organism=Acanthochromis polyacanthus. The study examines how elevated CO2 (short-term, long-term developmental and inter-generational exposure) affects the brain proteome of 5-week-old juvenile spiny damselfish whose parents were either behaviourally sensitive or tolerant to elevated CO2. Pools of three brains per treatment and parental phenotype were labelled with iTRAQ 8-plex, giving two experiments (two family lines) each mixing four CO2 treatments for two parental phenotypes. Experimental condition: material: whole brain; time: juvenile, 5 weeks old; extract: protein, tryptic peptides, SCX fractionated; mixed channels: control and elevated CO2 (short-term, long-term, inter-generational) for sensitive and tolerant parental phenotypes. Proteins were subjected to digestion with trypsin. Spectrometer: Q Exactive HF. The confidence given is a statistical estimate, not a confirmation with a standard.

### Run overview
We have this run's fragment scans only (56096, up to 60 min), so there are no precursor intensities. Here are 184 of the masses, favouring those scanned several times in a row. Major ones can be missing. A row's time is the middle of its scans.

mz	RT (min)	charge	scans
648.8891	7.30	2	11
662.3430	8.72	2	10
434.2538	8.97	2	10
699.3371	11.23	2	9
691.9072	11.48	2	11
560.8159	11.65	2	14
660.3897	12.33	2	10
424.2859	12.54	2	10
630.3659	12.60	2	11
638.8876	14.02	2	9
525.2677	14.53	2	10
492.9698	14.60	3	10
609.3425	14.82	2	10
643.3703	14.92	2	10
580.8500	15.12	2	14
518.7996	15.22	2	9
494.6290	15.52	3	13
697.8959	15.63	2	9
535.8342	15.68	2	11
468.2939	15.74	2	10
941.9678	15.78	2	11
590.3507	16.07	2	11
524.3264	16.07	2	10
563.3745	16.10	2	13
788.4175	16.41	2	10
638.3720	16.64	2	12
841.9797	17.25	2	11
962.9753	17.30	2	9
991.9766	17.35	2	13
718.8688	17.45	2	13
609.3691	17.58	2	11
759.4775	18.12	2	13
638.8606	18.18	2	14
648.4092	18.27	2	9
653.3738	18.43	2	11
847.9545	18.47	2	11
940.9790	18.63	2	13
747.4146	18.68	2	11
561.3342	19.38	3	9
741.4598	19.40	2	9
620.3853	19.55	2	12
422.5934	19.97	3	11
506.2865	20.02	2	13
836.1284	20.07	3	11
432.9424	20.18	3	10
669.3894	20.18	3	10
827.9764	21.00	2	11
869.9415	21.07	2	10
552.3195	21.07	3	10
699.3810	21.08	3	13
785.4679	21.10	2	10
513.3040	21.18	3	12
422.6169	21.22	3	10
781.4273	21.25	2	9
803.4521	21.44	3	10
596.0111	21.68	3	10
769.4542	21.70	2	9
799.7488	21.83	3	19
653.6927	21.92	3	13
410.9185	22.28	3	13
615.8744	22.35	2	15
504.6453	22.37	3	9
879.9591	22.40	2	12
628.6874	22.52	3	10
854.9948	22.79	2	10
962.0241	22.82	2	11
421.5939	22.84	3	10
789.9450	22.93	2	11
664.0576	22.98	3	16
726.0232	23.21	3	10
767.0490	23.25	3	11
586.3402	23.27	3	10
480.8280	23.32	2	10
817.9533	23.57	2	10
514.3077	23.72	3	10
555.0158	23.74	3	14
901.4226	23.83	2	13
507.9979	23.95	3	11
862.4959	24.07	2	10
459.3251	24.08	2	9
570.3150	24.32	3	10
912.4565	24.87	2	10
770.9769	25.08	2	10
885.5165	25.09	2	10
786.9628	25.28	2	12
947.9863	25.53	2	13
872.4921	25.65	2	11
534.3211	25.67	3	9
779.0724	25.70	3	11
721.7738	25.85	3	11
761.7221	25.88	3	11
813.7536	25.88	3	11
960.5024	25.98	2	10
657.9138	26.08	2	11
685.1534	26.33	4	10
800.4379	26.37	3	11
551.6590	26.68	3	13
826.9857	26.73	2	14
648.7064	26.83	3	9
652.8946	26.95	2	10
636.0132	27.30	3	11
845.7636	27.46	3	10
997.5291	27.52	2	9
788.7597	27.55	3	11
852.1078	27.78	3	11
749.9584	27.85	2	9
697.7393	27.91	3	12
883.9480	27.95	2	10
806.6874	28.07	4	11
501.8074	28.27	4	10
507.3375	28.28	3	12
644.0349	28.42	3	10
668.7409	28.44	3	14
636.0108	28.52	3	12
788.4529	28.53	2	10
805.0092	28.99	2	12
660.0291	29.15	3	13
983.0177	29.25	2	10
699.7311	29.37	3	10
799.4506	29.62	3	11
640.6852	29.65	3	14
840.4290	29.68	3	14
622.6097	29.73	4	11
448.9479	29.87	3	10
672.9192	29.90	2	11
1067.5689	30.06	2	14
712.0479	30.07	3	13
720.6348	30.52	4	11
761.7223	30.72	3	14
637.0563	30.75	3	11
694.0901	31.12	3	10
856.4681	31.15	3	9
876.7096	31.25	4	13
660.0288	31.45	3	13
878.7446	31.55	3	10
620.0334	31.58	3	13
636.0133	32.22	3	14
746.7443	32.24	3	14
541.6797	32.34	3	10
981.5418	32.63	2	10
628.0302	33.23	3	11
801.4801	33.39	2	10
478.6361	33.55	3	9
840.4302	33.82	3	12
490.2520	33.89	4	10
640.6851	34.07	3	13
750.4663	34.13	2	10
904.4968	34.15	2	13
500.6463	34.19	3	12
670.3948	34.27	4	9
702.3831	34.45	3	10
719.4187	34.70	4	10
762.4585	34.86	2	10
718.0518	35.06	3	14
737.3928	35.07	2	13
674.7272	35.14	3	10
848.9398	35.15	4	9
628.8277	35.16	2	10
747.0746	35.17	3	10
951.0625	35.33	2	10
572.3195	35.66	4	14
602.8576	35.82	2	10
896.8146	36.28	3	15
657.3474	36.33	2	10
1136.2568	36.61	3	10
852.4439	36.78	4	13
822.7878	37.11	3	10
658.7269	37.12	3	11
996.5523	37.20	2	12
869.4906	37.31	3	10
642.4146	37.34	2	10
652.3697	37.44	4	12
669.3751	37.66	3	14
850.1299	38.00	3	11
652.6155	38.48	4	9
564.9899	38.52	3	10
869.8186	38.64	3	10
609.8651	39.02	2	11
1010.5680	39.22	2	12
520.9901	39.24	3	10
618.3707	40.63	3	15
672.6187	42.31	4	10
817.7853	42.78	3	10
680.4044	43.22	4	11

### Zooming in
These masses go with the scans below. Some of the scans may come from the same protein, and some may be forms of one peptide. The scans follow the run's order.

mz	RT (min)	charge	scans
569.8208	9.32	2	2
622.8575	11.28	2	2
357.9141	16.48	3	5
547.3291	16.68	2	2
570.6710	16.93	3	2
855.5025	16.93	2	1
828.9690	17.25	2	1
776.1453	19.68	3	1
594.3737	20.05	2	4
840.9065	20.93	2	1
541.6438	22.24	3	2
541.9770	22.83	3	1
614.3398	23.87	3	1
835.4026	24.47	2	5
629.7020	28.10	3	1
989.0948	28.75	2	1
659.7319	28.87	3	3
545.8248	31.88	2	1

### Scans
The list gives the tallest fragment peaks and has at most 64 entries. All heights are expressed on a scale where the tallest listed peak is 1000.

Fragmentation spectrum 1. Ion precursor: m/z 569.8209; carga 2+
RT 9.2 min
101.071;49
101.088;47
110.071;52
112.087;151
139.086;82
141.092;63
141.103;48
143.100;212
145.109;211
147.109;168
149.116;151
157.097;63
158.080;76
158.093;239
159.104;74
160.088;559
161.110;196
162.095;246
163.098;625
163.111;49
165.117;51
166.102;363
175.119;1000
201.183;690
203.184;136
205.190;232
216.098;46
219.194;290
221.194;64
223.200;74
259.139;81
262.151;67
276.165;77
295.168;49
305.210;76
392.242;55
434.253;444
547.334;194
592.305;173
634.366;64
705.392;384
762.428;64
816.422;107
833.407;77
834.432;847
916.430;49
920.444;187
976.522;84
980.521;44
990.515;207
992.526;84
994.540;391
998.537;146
Candidate: [+304.2054]-ELSQTTR
Certainty: 0.99
Labelled peaks:
- y1, 175.119
- b1, 434.253
- y6, 705.392
- y1-17, 158.093
- b2, 547.334
- y5, 592.305
- imm R-17, 112.087
- y2-17, 259.139
- y2, 276.165
- intact tag, 305.210
- b3, 634.366
- b4, 762.428
- imm Q, 101.071

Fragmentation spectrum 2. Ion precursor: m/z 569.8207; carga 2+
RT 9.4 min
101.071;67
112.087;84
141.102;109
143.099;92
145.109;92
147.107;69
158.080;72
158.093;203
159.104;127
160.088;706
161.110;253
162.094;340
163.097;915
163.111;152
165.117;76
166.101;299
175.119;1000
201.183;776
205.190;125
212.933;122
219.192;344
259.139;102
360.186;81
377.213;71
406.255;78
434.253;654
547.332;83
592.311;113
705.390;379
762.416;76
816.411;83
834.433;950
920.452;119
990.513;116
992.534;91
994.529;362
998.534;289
The same precursor as scan 1 and at about the same time. Recurring here: scan 1's b1, b2, b4, y1, y5 and y6.
Candidate: [+304.2054]-ELSQTTR
Certainty: 0.95
Labelled peaks:
- y1, 175.119
- b1, 434.253
- y6, 705.390
- y1-17, 158.093
- y5, 592.311
- y2-17, 259.139
- imm R-17, 112.087
- b2, 547.332
- y3-17, 360.186
- a1, 406.255
- b4, 762.416
- y3, 377.213
- imm Q, 101.071

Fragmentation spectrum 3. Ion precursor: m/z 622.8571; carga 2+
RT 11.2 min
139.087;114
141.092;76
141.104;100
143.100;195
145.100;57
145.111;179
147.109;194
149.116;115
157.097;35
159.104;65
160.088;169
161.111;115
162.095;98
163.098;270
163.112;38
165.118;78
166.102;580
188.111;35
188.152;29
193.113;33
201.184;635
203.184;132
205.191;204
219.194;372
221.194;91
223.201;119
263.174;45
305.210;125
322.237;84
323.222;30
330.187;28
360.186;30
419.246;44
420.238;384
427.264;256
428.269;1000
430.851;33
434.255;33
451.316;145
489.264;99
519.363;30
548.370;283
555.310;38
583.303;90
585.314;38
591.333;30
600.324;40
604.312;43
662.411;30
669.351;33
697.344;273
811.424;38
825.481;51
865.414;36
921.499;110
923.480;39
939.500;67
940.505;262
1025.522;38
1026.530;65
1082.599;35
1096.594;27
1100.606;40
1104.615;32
Candidate: not identified

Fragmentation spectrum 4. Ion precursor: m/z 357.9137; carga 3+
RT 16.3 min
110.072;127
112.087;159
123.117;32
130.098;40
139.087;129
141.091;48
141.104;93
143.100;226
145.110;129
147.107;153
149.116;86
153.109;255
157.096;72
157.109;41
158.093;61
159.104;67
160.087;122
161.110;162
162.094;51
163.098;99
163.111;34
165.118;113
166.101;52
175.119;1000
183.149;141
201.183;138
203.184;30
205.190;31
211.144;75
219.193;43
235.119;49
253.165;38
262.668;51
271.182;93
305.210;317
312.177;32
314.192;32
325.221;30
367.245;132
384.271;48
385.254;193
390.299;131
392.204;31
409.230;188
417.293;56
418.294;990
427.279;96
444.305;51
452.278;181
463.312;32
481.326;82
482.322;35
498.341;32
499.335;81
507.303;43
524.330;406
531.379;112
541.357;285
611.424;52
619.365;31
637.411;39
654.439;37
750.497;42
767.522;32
Candidate: unidentified

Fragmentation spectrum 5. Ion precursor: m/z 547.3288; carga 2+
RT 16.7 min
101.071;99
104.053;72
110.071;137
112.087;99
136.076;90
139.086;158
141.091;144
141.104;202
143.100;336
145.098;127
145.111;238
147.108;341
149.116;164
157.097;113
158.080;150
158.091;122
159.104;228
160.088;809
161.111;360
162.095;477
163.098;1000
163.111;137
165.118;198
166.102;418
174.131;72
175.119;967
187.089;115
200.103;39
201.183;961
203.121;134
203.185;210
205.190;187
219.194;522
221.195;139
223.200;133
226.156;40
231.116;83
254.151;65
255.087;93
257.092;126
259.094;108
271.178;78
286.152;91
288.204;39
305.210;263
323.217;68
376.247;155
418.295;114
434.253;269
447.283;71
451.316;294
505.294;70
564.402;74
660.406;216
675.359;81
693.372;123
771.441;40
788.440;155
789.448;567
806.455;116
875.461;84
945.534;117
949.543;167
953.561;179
Candidate: [+304.2054]-EATSLIR
Certainty: 0.99
Labelled peaks:
- y1, 175.119
- b1, 434.253
- intact tag, 305.210
- y6, 660.406
- b5-18, 788.440
- b4, 693.372
- y1-17, 158.091
- b5, 806.455
- imm R-17, 112.087
- b4-18, 675.359
- y2-17, 271.178
- b2, 505.294
- y2, 288.204

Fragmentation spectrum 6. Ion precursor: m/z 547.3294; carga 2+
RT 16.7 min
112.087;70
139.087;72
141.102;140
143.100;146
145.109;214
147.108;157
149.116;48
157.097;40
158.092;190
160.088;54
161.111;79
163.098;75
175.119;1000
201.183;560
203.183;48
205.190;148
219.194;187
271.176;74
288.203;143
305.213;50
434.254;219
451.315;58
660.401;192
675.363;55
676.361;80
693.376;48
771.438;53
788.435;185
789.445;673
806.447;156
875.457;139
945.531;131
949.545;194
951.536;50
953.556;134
The same precursor as scan 5 and at about the same time. Shared peaks include scan 5's b1, b4, b5, y1, y2 and y6.
Candidate: [+304.2054]-EATSLIR
Certainty: 0.95
Labelled peaks:
- y1, 175.119
- b1, 434.254
- y6, 660.401
- y1-17, 158.092
- b5-18, 788.435
- b5, 806.447
- y2, 288.203
- y2-17, 271.176
- imm R-17, 112.087
- b4-18, 675.363
- intact tag, 305.213
- b4, 693.376

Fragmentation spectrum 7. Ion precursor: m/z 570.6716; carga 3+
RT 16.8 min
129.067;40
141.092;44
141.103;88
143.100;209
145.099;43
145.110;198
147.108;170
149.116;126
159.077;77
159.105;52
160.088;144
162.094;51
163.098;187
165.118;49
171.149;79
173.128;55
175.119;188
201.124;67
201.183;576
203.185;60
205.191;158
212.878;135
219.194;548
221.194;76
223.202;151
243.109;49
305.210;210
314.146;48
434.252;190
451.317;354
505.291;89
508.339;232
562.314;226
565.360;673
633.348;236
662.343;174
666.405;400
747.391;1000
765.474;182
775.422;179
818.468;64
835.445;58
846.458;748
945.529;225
Candidate: [+304.2054]-EAGANVVVTGGK[+304.2054]
Certainty: 0.99
Labelled peaks:
- b5, 747.391
- b6, 846.458
- y3, 565.360
- y4, 666.405
- y1, 451.317
- b4, 633.348
- y2, 508.339
- b3, 562.314
- b7, 945.529
- intact tag, 305.210
- b1, 434.252
- y5, 765.474
- b2, 505.291
- internal-TG, 159.077
- internal-VT, 201.124
- a6, 818.468
- internal-VT-28, 173.128
- internal-GAN, 243.109
- internal-AGAN, 314.146
- internal-AG, 129.067

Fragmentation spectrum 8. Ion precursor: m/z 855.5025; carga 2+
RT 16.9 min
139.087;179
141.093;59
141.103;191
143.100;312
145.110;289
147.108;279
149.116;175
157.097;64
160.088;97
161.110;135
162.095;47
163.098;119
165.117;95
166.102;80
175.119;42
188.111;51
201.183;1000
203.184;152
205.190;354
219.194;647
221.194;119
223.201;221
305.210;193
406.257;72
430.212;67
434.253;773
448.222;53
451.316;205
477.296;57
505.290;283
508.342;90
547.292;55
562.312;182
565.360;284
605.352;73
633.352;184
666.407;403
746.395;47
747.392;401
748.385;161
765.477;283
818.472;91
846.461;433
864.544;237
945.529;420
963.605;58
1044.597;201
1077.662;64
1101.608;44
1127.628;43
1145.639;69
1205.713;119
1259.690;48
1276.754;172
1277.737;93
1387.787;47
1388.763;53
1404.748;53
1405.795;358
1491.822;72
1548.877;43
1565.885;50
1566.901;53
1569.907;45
The same neutral mass as scan 7, at another charge and at about the same time. Recurring here: that scan's b5, b6, b7, y1, y2, y3, y4 and y5.
Candidate: [+304.2054]-EAGANVVVTGGK[+304.2054]
Certainty: 0.99
Labelled peaks:
- b1, 434.253
- b6, 846.461
- b7, 945.529
- y4, 666.407
- b5, 747.392
- y3, 565.360
- y5, 765.477
- b2, 505.290
- y6, 864.544
- y1, 451.316
- b8, 1044.597
- intact tag, 305.210
- b4, 633.352
- b3, 562.312
- y11, 1276.754
- y10, 1205.713
- y2, 508.342
- a4, 605.352
- a1, 406.257
- b9, 1145.639
- y8, 1077.662
- y7, 963.605
- a2, 477.296
- b11, 1259.690
- b9-18, 1127.628

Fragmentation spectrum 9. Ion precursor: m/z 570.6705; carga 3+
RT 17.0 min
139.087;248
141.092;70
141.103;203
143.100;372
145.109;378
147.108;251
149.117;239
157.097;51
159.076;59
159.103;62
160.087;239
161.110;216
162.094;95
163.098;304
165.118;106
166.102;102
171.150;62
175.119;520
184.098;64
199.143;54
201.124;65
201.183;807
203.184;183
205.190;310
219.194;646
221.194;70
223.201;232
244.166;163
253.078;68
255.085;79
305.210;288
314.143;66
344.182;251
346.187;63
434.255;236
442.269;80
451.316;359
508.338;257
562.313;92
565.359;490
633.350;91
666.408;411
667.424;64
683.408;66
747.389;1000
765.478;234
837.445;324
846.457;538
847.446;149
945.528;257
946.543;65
Same neutral mass as scan 8, in a different charge state and at about the same time. Shared peaks include scan 8's b5, b6, b7, y1, y2, y3, y4 and y5.
Candidate: [+304.2054]-EAGANVVVTGGK[+304.2054]
Certainty: 0.99
Labelled peaks:
- b5, 747.389
- b6, 846.457
- y3, 565.359
- y4, 666.408
- y1, 451.316
- intact tag, 305.210
- b7, 945.528
- y2, 508.338
- b1, 434.255
- y5, 765.478
- b3, 562.313
- b4, 633.350
- internal-AGAN, 314.143

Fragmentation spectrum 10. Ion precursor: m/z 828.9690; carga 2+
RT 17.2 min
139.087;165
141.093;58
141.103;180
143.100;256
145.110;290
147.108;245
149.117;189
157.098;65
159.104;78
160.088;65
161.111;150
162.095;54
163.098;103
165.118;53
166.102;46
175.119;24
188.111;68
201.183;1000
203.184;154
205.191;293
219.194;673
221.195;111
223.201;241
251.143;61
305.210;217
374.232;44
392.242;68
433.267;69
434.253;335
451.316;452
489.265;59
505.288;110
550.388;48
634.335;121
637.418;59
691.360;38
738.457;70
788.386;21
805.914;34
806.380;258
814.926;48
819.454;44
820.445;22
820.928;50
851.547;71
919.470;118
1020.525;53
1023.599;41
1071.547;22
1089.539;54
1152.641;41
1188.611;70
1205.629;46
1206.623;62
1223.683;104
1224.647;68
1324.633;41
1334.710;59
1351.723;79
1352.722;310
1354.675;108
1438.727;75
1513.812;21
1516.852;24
Candidate: [+304.2054]-EAEGDITSVK[+304.2054]
Certainty: 0.99
Labelled peaks:
- y1, 451.316
- b1, 434.253
- b5, 806.380
- intact tag, 305.210
- b3, 634.335
- b6, 919.470
- b2, 505.288
- y9, 1223.683
- y5, 851.547
- b9-18, 1188.611
- y4, 738.457
- b9, 1206.623
- y3, 637.418
- b8-18, 1089.539
- b7, 1020.525
- y2, 550.388
- y7, 1023.599
- y8, 1152.641
- b4, 691.360
- precursor-17^2, 820.445
- b5-18, 788.386

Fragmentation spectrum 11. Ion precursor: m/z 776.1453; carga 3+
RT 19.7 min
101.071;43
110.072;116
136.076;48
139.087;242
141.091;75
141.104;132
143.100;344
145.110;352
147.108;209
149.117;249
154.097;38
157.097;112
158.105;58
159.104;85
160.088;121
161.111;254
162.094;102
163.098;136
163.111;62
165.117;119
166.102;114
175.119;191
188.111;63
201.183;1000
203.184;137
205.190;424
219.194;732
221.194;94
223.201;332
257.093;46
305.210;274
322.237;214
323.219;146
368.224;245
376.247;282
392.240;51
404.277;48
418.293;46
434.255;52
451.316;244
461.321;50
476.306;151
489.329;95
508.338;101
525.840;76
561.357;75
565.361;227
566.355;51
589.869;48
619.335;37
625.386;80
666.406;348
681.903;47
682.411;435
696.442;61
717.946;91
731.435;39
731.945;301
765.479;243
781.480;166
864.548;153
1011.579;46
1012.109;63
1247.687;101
Relative to scan 7, the neutral mass is about 616.42 Da heavier. Shared peaks include scan 7's y1, y2, y3, y4 and y5.
Candidate: [+304.2054]-AIK[+304.2054]EAGANVVVTGGK[+304.2054]
Certainty: 0.99
Labelled peaks:
- b8^2, 682.411
- y4, 666.406
- b9^2, 731.945
- b1, 376.247
- intact tag, 305.210
- y1, 451.316
- y5, 765.479
- y3, 565.361
- b10^2, 781.480
- y6, 864.548
- y2, 508.338
- b2, 489.329
- b7^2, 625.386
- b4^2, 525.840
- b5^2, 561.357
- b3^2, 461.321
- b6^2, 589.869

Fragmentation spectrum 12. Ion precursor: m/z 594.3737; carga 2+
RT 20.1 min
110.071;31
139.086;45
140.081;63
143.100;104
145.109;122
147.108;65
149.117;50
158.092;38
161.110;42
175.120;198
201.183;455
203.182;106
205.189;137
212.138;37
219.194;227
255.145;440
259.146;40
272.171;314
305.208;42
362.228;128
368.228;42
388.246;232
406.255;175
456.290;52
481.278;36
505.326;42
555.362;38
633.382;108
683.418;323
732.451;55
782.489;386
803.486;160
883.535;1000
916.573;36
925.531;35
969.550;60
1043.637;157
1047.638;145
Candidate: [+304.2054]-TVGAVALPR
Certainty: 0.99
Labelled peaks:
- y2-17, 255.145
- y8, 782.489
- y7, 683.418
- y2, 272.171
- y1, 175.120
- b1, 406.255
- b6, 803.486
- b4, 633.382
- b5, 732.451
- y4, 456.290
- y3-17, 368.228
- b2, 505.326
- y5, 555.362
- y1-17, 158.092
- b7, 916.573

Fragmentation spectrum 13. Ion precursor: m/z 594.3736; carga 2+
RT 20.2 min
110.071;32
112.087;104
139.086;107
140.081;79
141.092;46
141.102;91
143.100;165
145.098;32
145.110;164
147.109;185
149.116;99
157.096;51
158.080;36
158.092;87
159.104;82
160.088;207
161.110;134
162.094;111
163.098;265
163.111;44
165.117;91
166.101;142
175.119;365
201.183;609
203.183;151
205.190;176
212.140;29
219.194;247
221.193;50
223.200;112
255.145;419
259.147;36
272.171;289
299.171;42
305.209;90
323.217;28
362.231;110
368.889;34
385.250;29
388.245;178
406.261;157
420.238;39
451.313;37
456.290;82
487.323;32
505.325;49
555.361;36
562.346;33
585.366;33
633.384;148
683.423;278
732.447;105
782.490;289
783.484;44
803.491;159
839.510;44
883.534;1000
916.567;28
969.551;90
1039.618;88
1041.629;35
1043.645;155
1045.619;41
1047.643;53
The same precursor as scan 12 and at about the same time. Recurring here: scan 12's b6, b7, y1, y2, y4, y5, y7 and y8.
Candidate: [+304.2054]-TVGAVALPR
Certainty: 0.99
Labelled peaks:
- y2-17, 255.145
- y1, 175.119
- y2, 272.171
- y8, 782.490
- y7, 683.423
- b6, 803.491
- b1, 406.261
- b4, 633.384
- b5, 732.447
- imm R-17, 112.087
- intact tag, 305.209
- y1-17, 158.092
- y4, 456.290
- b2, 505.325
- internal-GAVA, 299.171
- y5, 555.361
- precursor-18^2, 585.366
- b3, 562.346
- b2-18, 487.323
- y3, 385.250
- b7, 916.567

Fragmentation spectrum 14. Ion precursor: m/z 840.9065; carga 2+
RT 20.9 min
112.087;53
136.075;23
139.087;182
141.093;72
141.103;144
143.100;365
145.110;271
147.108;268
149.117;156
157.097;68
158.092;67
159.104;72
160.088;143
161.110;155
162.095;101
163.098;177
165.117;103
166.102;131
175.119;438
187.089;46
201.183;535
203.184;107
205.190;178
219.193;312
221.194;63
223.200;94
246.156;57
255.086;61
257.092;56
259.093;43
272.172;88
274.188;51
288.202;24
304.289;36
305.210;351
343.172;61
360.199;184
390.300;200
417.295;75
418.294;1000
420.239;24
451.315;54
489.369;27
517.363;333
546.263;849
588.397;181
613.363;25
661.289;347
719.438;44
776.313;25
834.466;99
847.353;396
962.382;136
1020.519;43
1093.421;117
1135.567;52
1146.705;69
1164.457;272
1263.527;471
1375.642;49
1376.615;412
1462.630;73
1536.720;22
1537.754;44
Candidate: [+304.2054]-IVAMDADDGENAR
Certainty: 0.99
Labelled peaks:
- b1, 418.294
- y5, 546.263
- y12, 1263.527
- y1, 175.119
- y8, 847.353
- intact tag, 305.210
- y6, 661.289
- b2, 517.363
- y11, 1164.457
- a1, 390.300
- y3, 360.199
- b3, 588.397
- y9, 962.382
- y10, 1093.421
- b5, 834.466
- y1-17, 158.092
- y3-17, 343.172
- y2, 246.156
- imm R-17, 112.087
- b8, 1135.567
- b4, 719.438
- b7, 1020.519
- a2, 489.369
- y7, 776.313

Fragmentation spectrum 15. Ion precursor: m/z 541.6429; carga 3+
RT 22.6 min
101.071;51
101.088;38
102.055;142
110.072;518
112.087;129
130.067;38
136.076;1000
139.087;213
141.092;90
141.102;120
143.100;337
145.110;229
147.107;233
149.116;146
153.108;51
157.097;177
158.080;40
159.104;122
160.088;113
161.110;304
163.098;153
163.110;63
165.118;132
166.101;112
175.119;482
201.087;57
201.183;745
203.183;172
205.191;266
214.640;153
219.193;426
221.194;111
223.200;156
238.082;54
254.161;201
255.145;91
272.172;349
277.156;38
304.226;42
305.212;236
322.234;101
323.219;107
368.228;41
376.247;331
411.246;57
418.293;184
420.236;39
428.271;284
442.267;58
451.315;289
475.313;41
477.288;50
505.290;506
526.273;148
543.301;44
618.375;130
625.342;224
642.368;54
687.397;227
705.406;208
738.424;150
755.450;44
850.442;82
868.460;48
Candidate: [+304.2054]-AELSYLVDRPR
Certainty: 0.99
Labelled peaks:
- imm Y, 136.076
- b2, 505.290
- y1, 175.119
- y2, 272.172
- b1, 376.247
- y3, 428.271
- intact tag, 305.212
- b4-18, 687.397
- y5-17, 625.342
- b4, 705.406
- y2-18, 254.161
- y3^2, 214.640
- y6-17, 738.424
- y4-17, 526.273
- imm E, 102.055
- b3, 618.375
- imm R-17, 112.087
- y2-17, 255.145
- y3-17, 411.246
- y5, 642.368
- b5, 868.460
- y6, 755.450
- y4, 543.301

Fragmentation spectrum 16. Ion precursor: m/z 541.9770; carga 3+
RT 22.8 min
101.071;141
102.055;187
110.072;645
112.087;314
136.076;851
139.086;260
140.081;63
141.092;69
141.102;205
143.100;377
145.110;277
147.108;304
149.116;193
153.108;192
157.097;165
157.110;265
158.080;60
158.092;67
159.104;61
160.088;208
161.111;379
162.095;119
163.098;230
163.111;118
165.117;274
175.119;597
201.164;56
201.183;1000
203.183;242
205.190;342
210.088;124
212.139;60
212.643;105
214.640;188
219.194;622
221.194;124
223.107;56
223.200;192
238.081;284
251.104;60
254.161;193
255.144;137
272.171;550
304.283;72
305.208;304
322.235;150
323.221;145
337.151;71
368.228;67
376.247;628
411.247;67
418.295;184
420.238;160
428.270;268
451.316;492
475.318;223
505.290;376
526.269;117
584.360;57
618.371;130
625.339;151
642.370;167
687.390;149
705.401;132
Candidate: [+304.2054]-AELSYLVDRPR as its M+1 isotope
Certainty: 0.99
Labelled peaks:
- imm Y, 136.076
- b1, 376.247
- y1, 175.119
- y2, 272.171
- b2, 505.290
- imm R-17, 112.087
- y3, 428.270
- y2-18, 254.161
- y3^2, 214.640
- imm E, 102.055
- y5, 642.370
- y5-17, 625.339
- b4-18, 687.390
- y2-17, 255.144
- b4, 705.401
- b3, 618.371
- y4-17, 526.269
- y1-17, 158.092
- y3-17, 411.247

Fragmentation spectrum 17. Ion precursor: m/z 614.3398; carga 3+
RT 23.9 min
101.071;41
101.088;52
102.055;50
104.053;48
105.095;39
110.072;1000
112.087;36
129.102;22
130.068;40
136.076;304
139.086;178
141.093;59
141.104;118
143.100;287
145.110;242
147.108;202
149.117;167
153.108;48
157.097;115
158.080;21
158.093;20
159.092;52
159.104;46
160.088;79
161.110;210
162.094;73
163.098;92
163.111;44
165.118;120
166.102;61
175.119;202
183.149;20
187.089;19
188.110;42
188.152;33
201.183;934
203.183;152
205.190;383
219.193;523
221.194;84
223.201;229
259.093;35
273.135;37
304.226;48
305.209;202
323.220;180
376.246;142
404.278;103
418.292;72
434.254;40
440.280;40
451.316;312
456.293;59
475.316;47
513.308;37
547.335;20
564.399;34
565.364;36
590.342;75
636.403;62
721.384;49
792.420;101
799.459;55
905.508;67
Candidate: [+304.2054]-VADMALHYANK[+304.2054]
Certainty: 0.90
Labelled peaks:
- imm H, 110.072
- y1, 451.316
- imm Y, 136.076
- intact tag, 305.209
- b1, 404.278
- b5, 792.420
- b3, 590.342
- b6, 905.508
- y3, 636.403
- y4, 799.459
- b4, 721.384
- imm M, 104.053
- b2, 475.316
- y2, 565.364

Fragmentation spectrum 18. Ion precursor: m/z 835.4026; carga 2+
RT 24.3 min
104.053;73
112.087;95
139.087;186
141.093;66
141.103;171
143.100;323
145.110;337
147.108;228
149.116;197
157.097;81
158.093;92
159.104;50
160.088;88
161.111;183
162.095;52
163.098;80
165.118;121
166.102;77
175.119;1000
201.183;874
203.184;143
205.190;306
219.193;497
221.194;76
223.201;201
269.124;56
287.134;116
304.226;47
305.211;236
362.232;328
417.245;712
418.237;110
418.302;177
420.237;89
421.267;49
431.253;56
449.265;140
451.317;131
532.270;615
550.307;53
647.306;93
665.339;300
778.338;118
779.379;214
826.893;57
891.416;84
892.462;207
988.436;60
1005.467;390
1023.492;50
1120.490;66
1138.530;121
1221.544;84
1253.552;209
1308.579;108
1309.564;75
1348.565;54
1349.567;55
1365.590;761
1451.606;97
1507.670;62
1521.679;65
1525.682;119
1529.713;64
Candidate: [+304.2054]-GSTDNLMDDIER
Certainty: 0.99
Labelled peaks:
- y1, 175.119
- y3, 417.245
- y4, 532.270
- y8, 1005.467
- b1, 362.232
- b4, 665.339
- intact tag, 305.211
- b5, 779.379
- b9, 1253.552
- b6, 892.462
- b2, 449.265
- b8, 1138.530
- y6, 778.338
- y2-17, 287.134
- y11, 1308.579
- imm R-17, 112.087
- y5, 647.306
- y1-17, 158.093
- y7, 891.416
- y10, 1221.544
- imm M, 104.053
- y9, 1120.490
- y8-17, 988.436
- precursor-17^2, 826.893
- b2-18, 431.253
- b3, 550.307
- b7, 1023.492
- a2, 421.267

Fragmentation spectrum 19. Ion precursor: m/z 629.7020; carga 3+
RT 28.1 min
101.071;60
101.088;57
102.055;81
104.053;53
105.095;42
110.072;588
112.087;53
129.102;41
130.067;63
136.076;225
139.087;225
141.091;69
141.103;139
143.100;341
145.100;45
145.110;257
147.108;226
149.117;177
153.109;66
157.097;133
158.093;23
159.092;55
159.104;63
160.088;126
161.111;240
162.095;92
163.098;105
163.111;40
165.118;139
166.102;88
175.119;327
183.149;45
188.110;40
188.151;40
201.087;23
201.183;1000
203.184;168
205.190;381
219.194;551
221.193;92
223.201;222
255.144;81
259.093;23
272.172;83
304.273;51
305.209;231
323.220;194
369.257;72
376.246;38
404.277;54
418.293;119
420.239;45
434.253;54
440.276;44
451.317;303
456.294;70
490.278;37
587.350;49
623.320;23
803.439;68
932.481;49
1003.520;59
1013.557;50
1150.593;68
Candidate: [+304.2054]-K[+304.2054]FAEAFEALPR
Certainty: 0.90
Labelled peaks:
- y1, 175.119
- y2, 272.172
- imm E, 102.055
- y2-17, 255.144
- b1^2, 369.257
- y4, 456.294
- y10, 1150.593
- y7, 803.439
- y9, 1003.520
- imm R-17, 112.087
- y8, 932.481
- y1-17, 158.093

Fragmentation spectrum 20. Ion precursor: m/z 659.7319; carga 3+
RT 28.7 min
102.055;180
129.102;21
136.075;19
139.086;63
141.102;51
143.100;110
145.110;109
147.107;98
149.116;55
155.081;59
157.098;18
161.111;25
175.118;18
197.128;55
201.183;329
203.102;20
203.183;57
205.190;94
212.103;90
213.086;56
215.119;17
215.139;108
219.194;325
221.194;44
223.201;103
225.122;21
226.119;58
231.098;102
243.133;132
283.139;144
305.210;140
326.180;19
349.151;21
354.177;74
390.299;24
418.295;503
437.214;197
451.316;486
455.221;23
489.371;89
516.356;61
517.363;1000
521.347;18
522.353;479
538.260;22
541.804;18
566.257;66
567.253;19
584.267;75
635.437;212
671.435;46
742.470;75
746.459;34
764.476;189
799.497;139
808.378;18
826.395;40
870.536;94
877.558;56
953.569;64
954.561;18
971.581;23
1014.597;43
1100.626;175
Candidate: [+304.2054]-LVPGAGATEIELAK[+304.2054]
Certainty: 0.99
Labelled peaks:
- b2, 517.363
- b1, 418.295
- y1, 451.316
- y2, 522.353
- y3, 635.437
- y4, 764.476
- imm E, 102.055
- b9, 1100.626
- internal-PGAG, 283.139
- intact tag, 305.210
- b6, 799.497
- internal-EI, 243.133
- internal-EI-28, 215.139
- internal-TE, 231.098
- b7, 870.536
- a2, 489.371
- b5, 742.470
- internal-PGAGA, 354.177
- b8-18, 953.569
- internal-PG, 155.081
- internal-PGA, 226.119
- internal-TE-18, 213.086
- y5, 877.558
- internal-VP, 197.128
- b4, 671.435
- y4-18, 746.459
- a1, 390.299
- b8, 971.581
- internal-PGAGAT, 455.221
- internal-EI-18, 225.122
- internal-TE-28, 203.102

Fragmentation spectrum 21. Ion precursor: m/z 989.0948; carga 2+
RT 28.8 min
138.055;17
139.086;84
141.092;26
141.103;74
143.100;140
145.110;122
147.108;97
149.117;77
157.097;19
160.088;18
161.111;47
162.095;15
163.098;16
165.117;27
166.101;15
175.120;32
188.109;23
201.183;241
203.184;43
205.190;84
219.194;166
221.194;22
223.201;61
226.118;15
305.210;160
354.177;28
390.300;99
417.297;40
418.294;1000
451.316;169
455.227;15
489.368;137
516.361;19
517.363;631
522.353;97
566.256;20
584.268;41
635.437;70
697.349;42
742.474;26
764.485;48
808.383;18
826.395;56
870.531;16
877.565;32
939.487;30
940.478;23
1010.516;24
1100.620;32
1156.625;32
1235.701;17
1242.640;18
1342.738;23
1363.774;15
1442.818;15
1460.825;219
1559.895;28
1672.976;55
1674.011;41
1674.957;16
Same neutral mass as scan 20, in a different charge state and at about the same time. Shared peaks include that scan's b5, b7, b9, y1, y2, y3, y4 and y5.
Candidate: [+304.2054]-LVPGAGATEIELAK[+304.2054]
Certainty: 0.99
Labelled peaks:
- b1, 418.294
- b2, 517.363
- y12, 1460.825
- y1, 451.316
- intact tag, 305.210
- a2, 489.368
- a1, 390.300
- y2, 522.353
- y3, 635.437
- y4, 764.485
- y5, 877.565
- b9, 1100.620
- internal-PGAGA, 354.177
- y13, 1559.895
- b5, 742.474
- b11, 1342.738
- y9, 1235.701
- b7, 870.531
- internal-PGA, 226.118
- y11, 1363.774
- y12-18, 1442.818
- internal-PGAGAT, 455.227

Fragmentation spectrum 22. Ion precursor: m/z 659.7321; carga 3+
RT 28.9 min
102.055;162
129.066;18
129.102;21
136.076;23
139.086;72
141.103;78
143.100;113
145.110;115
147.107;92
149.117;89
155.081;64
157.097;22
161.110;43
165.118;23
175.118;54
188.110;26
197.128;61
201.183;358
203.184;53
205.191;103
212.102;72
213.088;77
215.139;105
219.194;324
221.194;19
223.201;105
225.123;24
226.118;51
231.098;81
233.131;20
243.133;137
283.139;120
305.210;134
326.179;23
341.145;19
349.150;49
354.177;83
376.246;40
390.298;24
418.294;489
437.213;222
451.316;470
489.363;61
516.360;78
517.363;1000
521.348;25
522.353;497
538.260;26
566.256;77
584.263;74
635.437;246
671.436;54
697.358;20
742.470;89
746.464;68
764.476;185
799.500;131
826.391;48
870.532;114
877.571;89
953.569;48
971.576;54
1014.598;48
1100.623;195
The same neutral mass as scan 21, at another charge and at about the same time. Shared peaks include scan 21's b2, b5, b7, b9, y1, y2, y3 and y4.
Candidate: [+304.2054]-LVPGAGATEIELAK[+304.2054]
Certainty: 0.99
Labelled peaks:
- b2, 517.363
- y2, 522.353
- b1, 418.294
- y1, 451.316
- y3, 635.437
- b9, 1100.623
- y4, 764.476
- imm E, 102.055
- internal-EI, 243.133
- intact tag, 305.210
- b6, 799.500
- internal-PGAG, 283.139
- b7, 870.532
- internal-EI-28, 215.139
- b5, 742.470
- internal-PGAGA, 354.177
- internal-TE, 231.098
- internal-TE-18, 213.088
- y4-18, 746.464
- internal-PG, 155.081
- a2, 489.363
- internal-VP, 197.128
- b8, 971.576
- b4, 671.436
- internal-PGA, 226.118
- b8-18, 953.569
- a1, 390.298
- internal-EI-18, 225.123
- internal-GA, 129.066

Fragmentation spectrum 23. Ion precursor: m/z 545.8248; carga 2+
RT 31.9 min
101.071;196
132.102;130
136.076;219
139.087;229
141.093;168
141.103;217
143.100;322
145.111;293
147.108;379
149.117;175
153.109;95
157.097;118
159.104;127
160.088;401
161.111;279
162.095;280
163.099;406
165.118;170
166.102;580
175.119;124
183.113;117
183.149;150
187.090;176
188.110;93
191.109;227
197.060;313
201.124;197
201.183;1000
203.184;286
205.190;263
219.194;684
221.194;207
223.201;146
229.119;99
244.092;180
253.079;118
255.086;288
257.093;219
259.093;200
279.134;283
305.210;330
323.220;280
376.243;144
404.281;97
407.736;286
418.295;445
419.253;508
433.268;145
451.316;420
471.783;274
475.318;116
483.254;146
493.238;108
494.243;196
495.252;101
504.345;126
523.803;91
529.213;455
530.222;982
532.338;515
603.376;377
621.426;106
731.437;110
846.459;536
Candidate: [+304.2054]-NLAQDLI
Certainty: 0.90
Labelled peaks:
- b5, 846.459
- b2, 532.338
- b1, 419.253
- b3, 603.376
- intact tag, 305.210
- imm Q, 101.071
- y1, 132.102
- a2, 504.345
- b4, 731.437

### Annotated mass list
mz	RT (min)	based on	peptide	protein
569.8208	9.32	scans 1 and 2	[+304.2054]-ELSQTTR	T-complex protein 1 subunit theta (A0A3Q1ERG2)
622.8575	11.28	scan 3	no label	-
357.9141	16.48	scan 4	no label	-
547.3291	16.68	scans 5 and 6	[+304.2054]-EATSLIR	T-complex protein 1 subunit theta (A0A3Q1ERG2)
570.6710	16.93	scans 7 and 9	[+304.2054]-EAGANVVVTGGK[+304.2054]	T-complex protein 1 subunit theta (A0A3Q1ERG2)
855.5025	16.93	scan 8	[+304.2054]-EAGANVVVTGGK[+304.2054]	T-complex protein 1 subunit theta (A0A3Q1ERG2)
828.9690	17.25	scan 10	[+304.2054]-EAEGDITSVK[+304.2054]	T-complex protein 1 subunit theta (A0A3Q1ERG2)
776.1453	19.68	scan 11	[+304.2054]-AIK[+304.2054]EAGANVVVTGGK[+304.2054]	T-complex protein 1 subunit theta (A0A3Q1ERG2)
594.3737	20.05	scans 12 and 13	[+304.2054]-TVGAVALPR	T-complex protein 1 subunit theta (A0A3Q1ERG2)
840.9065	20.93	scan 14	[+304.2054]-IVAMDADDGENAR	Protocadherin 10a (A0A3Q1FCN0)
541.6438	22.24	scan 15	[+304.2054]-AELSYLVDRPR	Protocadherin 10a (A0A3Q1FCN0)
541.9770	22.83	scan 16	[+304.2054]-AELSYLVDRPR as its M+1 isotope	Protocadherin 10a (A0A3Q1FCN0)
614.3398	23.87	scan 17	[+304.2054]-VADMALHYANK[+304.2054]	T-complex protein 1 subunit theta (A0A3Q1ERG2)
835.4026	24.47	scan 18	[+304.2054]-GSTDNLMDDIER	T-complex protein 1 subunit theta (A0A3Q1ERG2)
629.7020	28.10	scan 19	[+304.2054]-K[+304.2054]FAEAFEALPR	T-complex protein 1 subunit theta (A0A3Q1ERG2)
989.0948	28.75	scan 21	[+304.2054]-LVPGAGATEIELAK[+304.2054]	T-complex protein 1 subunit theta (A0A3Q1ERG2)
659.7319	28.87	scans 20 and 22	[+304.2054]-LVPGAGATEIELAK[+304.2054]	T-complex protein 1 subunit theta (A0A3Q1ERG2)
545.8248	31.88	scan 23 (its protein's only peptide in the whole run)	[+304.2054]-NLAQDLI	RNA-binding protein RO60 (A0A3Q1F857) (rests on one peptide)

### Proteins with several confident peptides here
- Scans 1, 2, 5, 6, 7, 8, 9, 10, 11, 12, 13, 17, 18, 19, 20, 21 and 22: 10 peptides of T-complex protein 1 subunit theta (A0A3Q1ERG2). These scans cover residues 38-44, 159-165, 226-235, 282-307, 327-335, 379-390, 408-421 and 440-450 of its 558 residues.
- Scans 14, 15 and 16: 2 peptides of Protocadherin 10a (A0A3Q1FCN0). These scans cover residues 579-591 and 855-865 of its 1038 residues.